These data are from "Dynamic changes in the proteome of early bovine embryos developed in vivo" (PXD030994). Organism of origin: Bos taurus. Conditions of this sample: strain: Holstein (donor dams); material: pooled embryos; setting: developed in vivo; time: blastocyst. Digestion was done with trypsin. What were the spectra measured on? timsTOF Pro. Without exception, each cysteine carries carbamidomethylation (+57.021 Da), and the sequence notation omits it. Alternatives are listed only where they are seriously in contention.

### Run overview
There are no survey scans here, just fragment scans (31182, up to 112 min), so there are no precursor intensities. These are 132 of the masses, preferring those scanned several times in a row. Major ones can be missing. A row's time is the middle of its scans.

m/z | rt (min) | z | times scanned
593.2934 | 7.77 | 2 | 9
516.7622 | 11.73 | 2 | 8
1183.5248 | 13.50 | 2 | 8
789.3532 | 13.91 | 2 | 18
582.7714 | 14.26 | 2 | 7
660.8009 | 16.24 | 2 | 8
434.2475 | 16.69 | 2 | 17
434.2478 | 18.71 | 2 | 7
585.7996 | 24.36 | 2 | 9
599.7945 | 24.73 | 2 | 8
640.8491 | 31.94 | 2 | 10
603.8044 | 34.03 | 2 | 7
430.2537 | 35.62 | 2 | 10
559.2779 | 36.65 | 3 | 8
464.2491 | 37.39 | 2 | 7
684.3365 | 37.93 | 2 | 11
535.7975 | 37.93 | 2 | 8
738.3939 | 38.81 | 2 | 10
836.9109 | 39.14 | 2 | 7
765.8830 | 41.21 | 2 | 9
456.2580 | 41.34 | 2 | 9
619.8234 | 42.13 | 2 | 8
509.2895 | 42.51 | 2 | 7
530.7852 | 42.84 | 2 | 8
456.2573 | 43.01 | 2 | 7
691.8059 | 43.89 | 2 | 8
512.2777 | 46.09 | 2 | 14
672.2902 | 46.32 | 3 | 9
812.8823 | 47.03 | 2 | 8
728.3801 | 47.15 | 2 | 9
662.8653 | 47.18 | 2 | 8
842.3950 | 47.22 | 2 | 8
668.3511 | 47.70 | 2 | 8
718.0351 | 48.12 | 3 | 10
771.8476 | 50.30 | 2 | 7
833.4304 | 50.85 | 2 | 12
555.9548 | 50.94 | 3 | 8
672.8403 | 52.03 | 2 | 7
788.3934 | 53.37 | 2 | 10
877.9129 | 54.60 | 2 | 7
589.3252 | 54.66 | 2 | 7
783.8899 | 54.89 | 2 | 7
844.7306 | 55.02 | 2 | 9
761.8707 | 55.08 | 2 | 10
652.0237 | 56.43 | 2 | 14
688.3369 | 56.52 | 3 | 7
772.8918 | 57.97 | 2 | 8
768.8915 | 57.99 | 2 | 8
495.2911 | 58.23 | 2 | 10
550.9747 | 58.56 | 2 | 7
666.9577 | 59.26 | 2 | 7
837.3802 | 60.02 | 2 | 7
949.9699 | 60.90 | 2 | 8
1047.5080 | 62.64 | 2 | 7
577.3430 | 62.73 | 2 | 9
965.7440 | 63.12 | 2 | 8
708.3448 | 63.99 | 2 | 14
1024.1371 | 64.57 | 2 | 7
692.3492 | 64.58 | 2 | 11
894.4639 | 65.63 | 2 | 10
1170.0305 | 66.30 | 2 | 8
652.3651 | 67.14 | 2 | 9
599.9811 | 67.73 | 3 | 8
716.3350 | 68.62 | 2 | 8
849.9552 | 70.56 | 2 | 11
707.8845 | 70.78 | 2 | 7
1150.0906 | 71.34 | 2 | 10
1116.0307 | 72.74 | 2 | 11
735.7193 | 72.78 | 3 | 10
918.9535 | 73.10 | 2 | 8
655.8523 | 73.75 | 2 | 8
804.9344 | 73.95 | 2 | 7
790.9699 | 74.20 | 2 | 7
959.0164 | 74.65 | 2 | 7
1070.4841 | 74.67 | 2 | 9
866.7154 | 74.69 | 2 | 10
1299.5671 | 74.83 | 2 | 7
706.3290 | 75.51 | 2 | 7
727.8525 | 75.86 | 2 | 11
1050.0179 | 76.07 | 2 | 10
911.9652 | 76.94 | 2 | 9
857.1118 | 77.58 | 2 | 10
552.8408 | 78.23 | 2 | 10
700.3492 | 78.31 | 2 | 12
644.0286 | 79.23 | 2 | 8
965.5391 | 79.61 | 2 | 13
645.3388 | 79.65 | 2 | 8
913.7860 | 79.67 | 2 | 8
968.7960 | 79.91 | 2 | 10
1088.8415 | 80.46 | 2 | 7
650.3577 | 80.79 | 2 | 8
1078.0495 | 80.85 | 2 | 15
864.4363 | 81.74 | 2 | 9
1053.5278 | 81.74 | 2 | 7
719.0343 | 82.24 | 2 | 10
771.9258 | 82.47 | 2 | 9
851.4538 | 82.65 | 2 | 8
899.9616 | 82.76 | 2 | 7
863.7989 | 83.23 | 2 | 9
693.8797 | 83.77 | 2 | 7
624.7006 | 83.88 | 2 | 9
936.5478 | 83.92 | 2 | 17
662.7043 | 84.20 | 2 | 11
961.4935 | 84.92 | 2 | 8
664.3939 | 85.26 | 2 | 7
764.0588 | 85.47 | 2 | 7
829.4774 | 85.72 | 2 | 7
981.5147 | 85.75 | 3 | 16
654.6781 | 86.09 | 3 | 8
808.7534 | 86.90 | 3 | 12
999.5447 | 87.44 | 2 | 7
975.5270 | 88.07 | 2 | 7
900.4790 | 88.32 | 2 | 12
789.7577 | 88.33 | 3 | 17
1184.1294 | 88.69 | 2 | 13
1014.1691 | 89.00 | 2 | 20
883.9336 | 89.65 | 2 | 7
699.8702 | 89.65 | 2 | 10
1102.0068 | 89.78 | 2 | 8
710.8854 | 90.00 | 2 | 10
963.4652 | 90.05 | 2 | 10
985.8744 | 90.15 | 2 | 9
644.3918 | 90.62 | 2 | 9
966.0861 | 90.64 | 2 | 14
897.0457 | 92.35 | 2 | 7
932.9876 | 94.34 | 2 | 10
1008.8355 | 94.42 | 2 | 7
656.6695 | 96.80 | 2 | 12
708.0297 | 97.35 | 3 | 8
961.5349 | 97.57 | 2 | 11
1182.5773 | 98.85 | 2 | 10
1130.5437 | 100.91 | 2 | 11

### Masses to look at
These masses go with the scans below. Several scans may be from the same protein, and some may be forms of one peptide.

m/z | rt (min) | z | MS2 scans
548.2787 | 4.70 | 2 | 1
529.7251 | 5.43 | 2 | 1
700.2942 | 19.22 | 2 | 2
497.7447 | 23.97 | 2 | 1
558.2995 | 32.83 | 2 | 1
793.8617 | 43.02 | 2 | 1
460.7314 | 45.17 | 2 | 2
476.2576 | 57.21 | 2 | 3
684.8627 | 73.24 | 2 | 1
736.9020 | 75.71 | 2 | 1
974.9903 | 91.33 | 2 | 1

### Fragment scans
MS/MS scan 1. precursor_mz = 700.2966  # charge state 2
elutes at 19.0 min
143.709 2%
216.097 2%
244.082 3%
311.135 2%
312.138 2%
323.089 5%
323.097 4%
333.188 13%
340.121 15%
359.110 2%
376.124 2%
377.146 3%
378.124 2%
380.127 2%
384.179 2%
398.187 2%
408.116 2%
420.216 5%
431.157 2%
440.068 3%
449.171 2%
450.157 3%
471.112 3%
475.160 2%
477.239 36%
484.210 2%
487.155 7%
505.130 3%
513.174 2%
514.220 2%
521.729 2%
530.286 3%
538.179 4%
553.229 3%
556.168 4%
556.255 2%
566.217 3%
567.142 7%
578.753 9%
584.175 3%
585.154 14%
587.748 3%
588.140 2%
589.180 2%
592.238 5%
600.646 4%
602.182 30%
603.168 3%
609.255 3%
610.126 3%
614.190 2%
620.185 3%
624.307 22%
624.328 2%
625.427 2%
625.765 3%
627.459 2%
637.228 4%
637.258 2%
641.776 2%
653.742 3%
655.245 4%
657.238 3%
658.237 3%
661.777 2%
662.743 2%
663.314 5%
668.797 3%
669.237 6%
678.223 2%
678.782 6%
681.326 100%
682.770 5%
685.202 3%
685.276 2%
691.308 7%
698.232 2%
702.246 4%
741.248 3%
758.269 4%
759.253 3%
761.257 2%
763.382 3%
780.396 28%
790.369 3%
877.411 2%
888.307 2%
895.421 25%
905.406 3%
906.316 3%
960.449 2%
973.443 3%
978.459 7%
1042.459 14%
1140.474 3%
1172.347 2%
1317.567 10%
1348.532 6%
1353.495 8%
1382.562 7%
Labelled peaks:
- 333.188: y3
- 420.216: y4
- 477.239: y5
- 624.307: y6
- 681.326: y7
- 780.396: y8
- 895.421: y9
- 1042.459: y10
- 521.729: y10^2
- 578.753: y11^2
- 663.314: y7-18
- 877.411: y9-18
- 978.459: y10-64
- 340.121: b3-18
- 487.155: b4-18
- 602.182: b5-18
- 603.168: b5-17
- 758.269: b7-18
- 759.253: b7-17
- 906.316: b8-17
- 216.097: a2
- 376.124: int. NNM[+15.9949]
Interpretation: ENNM[+15.9949]DVGFGSGTR
Probability: 99%
Next best: none found
From: Aminopeptidase N (ANPEP, P79098)

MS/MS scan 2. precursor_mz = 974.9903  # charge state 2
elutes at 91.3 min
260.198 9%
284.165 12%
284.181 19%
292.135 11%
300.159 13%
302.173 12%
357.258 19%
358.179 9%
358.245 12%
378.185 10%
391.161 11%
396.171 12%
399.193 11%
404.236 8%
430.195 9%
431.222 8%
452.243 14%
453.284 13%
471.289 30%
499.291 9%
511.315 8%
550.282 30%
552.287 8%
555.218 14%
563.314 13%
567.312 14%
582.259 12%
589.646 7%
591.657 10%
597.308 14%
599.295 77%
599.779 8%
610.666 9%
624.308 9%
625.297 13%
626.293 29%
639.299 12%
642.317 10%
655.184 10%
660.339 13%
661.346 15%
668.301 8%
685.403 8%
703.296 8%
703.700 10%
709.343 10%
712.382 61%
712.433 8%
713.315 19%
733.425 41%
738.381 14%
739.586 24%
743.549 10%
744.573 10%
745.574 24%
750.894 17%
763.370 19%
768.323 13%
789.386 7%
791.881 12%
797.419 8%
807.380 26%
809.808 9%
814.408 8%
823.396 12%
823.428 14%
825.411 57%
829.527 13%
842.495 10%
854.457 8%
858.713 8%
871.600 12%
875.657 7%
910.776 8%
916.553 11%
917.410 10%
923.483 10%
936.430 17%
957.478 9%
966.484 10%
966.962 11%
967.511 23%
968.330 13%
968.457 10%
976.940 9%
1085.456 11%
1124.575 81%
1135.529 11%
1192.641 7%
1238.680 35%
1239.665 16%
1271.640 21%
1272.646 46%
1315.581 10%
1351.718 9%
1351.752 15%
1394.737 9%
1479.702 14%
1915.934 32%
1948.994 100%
Labelled peaks:
- 260.198: y2
- 471.289: y4
- 733.425: y6
- 1124.575: y9
- 1271.640: y10
- 750.894: y12^2
- 302.173: b3
- 550.282: b5
- 825.411: b7
- 284.165: b3-18
- 431.222: b4-18
- 660.339: b6-18
- 797.419: a7
- 966.484: precursor-17^2
Interpretation: LSTFTQFPFM[+15.9949]VYNPLK
Probability: 99%
Next best: none found
From: N(4)-(Beta-N-acetylglucosaminyl)-L-asparaginase (AGA, F1MGY9)

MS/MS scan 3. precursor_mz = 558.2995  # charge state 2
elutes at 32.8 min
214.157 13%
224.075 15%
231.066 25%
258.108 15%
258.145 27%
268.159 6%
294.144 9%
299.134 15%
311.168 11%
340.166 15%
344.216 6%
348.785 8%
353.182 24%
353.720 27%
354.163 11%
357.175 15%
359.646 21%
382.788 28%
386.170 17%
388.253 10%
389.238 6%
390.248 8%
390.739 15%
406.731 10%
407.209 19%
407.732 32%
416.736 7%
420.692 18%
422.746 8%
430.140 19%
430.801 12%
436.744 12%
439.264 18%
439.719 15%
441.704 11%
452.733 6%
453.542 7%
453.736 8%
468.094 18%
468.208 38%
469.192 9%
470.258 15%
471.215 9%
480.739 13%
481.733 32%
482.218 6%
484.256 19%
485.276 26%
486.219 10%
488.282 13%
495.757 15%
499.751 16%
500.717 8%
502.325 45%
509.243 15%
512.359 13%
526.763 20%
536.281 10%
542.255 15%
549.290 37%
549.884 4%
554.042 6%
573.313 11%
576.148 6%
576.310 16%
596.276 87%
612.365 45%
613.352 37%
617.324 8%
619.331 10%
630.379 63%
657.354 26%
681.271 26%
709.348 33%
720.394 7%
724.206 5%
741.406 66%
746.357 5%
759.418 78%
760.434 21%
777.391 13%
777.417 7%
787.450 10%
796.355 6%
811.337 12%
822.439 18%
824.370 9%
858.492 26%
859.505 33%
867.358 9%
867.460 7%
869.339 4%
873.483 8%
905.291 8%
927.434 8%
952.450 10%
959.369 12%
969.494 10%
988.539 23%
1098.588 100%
Labelled peaks:
- 389.238: y3
- 502.325: y4
- 630.379: y5
- 759.418: y6
- 858.492: y7
- 258.108: b2
- 357.175: b3
- 486.219: b4
- 969.494: b8
- 258.145: y2-18
- 612.365: y5-18
- 613.352: y5-17
- 741.406: y6-18
- 468.208: b4-18
- 469.192: b4-17
- 709.348: b6-18
- 822.439: b7-18
- 952.450: b8-17
- 549.290: precursor-18^2
- 470.258: int. VEQL
Interpretation: QEVEQLIEK
Probability: 99%
Next best: none found
From: FAST kinase domain-containing protein 4 (TBRG4, Q3SZK4)

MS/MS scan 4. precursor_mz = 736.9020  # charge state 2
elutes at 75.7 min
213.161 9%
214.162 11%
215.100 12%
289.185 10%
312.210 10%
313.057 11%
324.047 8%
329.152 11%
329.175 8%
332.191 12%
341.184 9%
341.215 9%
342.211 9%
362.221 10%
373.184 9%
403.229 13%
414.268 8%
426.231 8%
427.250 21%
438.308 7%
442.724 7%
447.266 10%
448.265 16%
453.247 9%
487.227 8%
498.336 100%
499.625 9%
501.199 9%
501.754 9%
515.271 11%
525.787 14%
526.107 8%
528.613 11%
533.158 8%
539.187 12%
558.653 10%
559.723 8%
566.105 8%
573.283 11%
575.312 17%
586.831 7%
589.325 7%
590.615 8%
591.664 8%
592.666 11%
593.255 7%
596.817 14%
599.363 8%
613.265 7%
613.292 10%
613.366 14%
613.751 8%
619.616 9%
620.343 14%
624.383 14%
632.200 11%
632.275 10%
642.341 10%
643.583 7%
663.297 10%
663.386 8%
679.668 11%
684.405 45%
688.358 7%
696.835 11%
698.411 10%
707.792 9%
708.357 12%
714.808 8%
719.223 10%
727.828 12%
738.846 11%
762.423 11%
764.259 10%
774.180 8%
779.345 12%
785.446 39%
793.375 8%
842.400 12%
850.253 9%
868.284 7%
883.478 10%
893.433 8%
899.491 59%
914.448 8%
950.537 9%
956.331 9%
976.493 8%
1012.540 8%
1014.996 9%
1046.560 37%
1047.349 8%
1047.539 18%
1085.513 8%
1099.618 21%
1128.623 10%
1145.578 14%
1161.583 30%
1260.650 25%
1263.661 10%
Labelled peaks:
- 498.336: y4
- 613.366: y5
- 684.405: y6
- 785.446: y7
- 899.491: y8
- 1046.560: y9
- 1161.583: y10
- 1260.650: y11
- 213.161: b2
- 427.250: b4
- 688.358: b6
- 515.271: y9-17^2
Interpretation: VIVDFNTADPLIR
Probability: 99%
Next best: none found
From: Tensin 3 (TNS3, A0A3Q1MGZ2)

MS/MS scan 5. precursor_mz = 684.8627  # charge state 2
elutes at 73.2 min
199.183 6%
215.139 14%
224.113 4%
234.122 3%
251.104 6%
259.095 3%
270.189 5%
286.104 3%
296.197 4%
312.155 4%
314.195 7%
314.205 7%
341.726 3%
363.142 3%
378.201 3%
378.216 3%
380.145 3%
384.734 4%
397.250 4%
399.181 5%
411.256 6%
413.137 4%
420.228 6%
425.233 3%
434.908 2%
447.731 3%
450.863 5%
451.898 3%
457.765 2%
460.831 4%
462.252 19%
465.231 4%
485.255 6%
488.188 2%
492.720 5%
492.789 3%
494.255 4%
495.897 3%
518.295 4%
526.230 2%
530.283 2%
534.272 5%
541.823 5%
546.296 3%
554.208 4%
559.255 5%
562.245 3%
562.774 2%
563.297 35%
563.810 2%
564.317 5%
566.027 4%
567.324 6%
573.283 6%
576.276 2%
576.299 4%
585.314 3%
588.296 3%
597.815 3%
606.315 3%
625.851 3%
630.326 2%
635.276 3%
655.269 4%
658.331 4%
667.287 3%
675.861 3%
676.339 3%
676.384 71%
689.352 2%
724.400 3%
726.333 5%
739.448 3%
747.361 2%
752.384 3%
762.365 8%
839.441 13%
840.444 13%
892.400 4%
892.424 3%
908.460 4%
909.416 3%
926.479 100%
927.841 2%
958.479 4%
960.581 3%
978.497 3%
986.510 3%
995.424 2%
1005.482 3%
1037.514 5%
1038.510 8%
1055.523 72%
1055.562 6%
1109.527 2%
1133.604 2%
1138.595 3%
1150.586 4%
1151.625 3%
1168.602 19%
Labelled peaks:
- 462.252: y4
- 563.297: y5
- 676.384: y6
- 839.441: y7
- 420.228: y7^2
- 926.479: y8
- 1055.523: y9
- 1168.602: y10
- 314.205: b3
- 530.283: b5
- 1109.527: b10
- 908.460: y8-18
- 1037.514: y9-18
- 1038.510: y9-17
- 1150.586: y10-18
- 576.299: y10-17^2
- 296.197: b3-18
- 425.233: b4-18
- 675.861: precursor-18^2
- 676.339: precursor-17^2
- 215.139: int. LT
- 378.201: int. YLT
- 380.145: int. ESY
- 465.231: int. SYLT
- 840.444: y7 M+1
Interpretation: SILESYLTDSIK
Probability: 99%
Next best: none found
From: Ras-related protein Rab-7b (RAB7B, Q08DE8)

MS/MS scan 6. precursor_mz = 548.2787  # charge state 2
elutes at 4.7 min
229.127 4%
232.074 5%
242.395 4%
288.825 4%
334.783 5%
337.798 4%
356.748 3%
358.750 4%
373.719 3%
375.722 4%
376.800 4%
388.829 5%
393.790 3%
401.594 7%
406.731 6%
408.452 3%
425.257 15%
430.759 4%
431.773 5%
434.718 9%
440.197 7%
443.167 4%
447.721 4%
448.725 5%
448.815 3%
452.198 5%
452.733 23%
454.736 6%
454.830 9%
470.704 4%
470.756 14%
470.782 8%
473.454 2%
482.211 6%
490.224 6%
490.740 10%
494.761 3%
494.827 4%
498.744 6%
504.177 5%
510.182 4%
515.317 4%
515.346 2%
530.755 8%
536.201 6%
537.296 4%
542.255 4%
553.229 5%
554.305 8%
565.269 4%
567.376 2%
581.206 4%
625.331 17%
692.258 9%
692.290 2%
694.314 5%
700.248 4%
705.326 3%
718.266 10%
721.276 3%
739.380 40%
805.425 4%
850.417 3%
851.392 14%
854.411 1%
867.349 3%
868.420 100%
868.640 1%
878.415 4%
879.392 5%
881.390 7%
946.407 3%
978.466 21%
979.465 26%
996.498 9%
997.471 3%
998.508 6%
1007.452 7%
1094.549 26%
Labelled peaks:
- 425.257: y3
- 554.305: y4
- 625.331: y5
- 739.380: y6
- 868.420: y7
- 434.718: y7^2
- 996.498: y8
- 498.744: y8^2
- 542.255: b5
- 850.417: y7-18
- 851.392: y7-17
- 978.466: y8-18
- 979.465: y8-17
- 490.224: y8-17^2
Interpretation: VQENAEHIR
Probability: 99%
Next best: none found
From: Nucleolar complex protein 2 homolog (NOC2L, Q3SYU1)

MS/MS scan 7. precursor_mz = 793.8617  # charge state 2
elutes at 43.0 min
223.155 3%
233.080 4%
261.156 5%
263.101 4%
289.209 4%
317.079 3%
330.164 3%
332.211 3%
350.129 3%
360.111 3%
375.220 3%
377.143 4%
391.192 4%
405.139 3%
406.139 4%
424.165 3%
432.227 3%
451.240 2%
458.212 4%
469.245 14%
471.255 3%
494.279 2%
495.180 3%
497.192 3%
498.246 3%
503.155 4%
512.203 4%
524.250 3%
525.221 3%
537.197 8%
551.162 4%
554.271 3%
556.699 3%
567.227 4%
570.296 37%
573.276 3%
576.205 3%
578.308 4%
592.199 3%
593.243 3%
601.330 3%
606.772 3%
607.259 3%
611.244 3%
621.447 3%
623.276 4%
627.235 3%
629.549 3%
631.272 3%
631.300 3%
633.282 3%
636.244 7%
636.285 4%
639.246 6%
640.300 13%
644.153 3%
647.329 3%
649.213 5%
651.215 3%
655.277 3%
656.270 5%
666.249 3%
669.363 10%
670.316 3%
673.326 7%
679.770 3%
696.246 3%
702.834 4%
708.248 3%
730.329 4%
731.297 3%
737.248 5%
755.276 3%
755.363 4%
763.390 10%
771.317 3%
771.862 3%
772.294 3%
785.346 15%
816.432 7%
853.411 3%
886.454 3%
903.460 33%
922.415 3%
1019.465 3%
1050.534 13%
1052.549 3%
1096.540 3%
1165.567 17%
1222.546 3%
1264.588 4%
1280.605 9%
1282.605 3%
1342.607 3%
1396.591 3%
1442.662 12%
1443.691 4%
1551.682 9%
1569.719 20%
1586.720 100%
Labelled peaks:
- 261.156: y2
- 469.245: y4
- 570.296: y5
- 669.363: y6
- 816.432: y7
- 903.460: y8
- 1050.534: y9
- 1165.567: y10
- 640.300: y11^2
- 1442.662: y12
- 537.197: b5
- 451.240: y4-18
- 886.454: y8-17
- 631.300: y11-18^2
- 405.139: b4-17
- 666.249: b6-18
- 655.277: b12-17^2
- 785.346: precursor-17^2
- 1586.720: precursor
- 377.143: int. NDF
Interpretation: GSYNDFSFVTHANK
Probability: 99%
Next best: none found
From: Phosphatidylserine decarboxylase proenzyme, mitochondrial (PISD, Q58DH2)

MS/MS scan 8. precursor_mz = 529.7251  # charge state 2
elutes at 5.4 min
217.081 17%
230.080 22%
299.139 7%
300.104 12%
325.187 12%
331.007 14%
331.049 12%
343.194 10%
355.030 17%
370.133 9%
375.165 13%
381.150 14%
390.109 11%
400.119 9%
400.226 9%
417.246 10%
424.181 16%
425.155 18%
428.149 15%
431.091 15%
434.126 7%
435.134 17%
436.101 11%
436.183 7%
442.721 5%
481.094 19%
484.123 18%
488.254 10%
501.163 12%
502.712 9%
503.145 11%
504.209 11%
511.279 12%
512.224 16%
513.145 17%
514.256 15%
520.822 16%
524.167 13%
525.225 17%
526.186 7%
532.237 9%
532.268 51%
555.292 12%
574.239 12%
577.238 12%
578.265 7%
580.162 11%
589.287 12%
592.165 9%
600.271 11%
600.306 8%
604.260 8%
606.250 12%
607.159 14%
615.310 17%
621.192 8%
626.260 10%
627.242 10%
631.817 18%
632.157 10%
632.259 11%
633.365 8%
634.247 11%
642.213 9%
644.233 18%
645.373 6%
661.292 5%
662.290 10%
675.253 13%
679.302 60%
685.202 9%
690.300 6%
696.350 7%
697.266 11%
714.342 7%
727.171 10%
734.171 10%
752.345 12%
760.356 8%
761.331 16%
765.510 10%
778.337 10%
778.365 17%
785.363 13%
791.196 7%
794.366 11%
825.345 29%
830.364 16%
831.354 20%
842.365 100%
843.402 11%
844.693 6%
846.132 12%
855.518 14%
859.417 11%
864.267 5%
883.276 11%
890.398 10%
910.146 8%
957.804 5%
Labelled peaks:
- 417.246: y4
- 532.268: y5
- 679.302: y6
- 842.365: y7
- 217.081: b2
- 642.213: b5
- 343.194: y3-17
- 514.256: y5-18
- 615.310: y6-64
- 661.292: y6-18
- 662.290: y6-17
- 778.365: y7-64
- 825.345: y7-17
Interpretation: SEYM[+15.9949]DGNVK
Probability: 99%
Next best: none found
From: Aminopeptidase N (ANPEP, P79098)

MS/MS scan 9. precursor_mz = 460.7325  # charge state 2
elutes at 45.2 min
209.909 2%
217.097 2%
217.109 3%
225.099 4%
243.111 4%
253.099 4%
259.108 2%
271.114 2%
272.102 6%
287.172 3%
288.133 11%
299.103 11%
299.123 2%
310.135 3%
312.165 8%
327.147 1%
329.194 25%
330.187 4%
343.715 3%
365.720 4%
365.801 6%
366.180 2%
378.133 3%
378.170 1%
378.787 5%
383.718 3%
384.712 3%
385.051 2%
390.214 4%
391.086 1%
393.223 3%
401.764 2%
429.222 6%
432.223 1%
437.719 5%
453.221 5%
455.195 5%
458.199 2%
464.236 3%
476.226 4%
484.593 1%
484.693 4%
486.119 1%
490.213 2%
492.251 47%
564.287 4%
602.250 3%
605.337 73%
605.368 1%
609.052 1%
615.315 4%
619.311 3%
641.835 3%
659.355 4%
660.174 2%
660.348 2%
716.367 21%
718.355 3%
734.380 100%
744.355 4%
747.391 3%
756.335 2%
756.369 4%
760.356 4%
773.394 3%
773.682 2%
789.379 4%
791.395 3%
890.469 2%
Labelled peaks:
- 329.194: y3
- 492.251: y4
- 605.337: y5
- 734.380: y6
- 429.222: b3
- 312.165: y3-17
- 716.367: y6-18
- 288.133: a2
Interpretation: WELYPGR
Probability: 98%
Next best: none found
From: TCL1 family AKT coactivator B (TCL1B, G3N1Y7)

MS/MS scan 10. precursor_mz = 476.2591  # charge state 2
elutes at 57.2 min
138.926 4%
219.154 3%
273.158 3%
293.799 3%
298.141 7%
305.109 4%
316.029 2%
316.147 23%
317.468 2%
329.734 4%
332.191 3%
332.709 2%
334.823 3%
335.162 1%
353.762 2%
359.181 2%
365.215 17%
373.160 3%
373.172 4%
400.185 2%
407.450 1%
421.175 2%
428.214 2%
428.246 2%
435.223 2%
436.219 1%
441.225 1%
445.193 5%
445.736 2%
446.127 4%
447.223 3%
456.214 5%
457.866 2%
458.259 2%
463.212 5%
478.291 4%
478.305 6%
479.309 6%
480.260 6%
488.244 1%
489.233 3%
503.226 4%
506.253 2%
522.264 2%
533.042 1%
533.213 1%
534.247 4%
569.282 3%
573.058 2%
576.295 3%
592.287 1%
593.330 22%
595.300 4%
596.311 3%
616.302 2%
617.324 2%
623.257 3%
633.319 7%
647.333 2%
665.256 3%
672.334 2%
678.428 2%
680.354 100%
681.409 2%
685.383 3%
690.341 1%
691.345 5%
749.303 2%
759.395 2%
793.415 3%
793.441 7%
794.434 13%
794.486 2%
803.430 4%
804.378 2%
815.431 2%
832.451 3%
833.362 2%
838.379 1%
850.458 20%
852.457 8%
Labelled peaks:
- 365.215: y3
- 478.305: y4
- 593.330: y5
- 680.354: y6
- 793.441: y7
- 850.458: y8
- 576.295: y5-17
- 832.451: y8-18
- 569.282: b6-18
- 316.147: int. ISD
- 447.223: int. DLFA
- 463.212: int. SDLF
Interpretation: TGISDLFAK
Probability: 99%
Next best: none found
From: Nucleolin (NCL, E1B8K6)

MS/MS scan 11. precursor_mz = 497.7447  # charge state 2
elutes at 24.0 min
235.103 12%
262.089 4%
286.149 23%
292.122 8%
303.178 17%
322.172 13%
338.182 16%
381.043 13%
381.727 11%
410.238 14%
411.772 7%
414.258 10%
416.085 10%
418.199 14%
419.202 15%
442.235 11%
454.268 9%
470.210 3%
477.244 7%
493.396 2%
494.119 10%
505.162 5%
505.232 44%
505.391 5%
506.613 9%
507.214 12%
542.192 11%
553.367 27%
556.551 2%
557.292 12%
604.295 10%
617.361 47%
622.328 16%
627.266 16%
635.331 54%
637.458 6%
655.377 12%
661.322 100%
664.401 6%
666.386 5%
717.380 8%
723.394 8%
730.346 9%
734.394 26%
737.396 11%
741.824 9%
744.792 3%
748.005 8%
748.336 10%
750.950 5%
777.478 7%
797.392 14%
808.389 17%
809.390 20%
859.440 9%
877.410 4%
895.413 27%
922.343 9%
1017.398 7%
Labelled peaks:
- 303.178: y2
- 418.199: y3
- 505.232: y4
- 604.295: y5
- 661.322: y6
- 808.389: y7
- 895.413: y8
- 286.149: y2-17
- 877.410: y8-18
Interpretation: VSFGVSDQR
Probability: 90%
Next best: none found
From: Nucleolar complex protein 2 homolog (NOC2L, Q3SYU1)

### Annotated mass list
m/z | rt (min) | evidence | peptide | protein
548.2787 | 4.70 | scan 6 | VQENAEHIR | NOC2L
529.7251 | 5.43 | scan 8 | SEYM[+15.9949]DGNVK | ANPEP
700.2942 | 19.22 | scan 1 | ENNM[+15.9949]DVGFGSGTR | ANPEP
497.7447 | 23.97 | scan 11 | VSFGVSDQR | NOC2L
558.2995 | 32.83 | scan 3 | QEVEQLIEK | TBRG4
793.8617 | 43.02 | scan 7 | GSYNDFSFVTHANK | PISD
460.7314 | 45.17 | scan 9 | WELYPGR | TCL1B
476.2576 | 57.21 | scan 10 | TGISDLFAK | NCL
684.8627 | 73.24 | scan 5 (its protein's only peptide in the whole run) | SILESYLTDSIK | RAB7B (rests on one peptide)
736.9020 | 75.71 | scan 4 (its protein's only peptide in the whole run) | VIVDFNTADPLIR | TNS3 (rests on one peptide)
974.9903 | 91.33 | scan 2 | LSTFTQFPFM[+15.9949]VYNPLK | AGA

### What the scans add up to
- Scans 1 and 8: 2 peptides of Aminopeptidase N (ANPEP, P79098). These scans cover residues 193-201 and 922-934 of its 965 residues.
- Scans 6 and 11: 2 peptides of Nucleolar complex protein 2 homolog (NOC2L, Q3SYU1). These scans cover residues 572-580 and 586-594 of its 746 residues.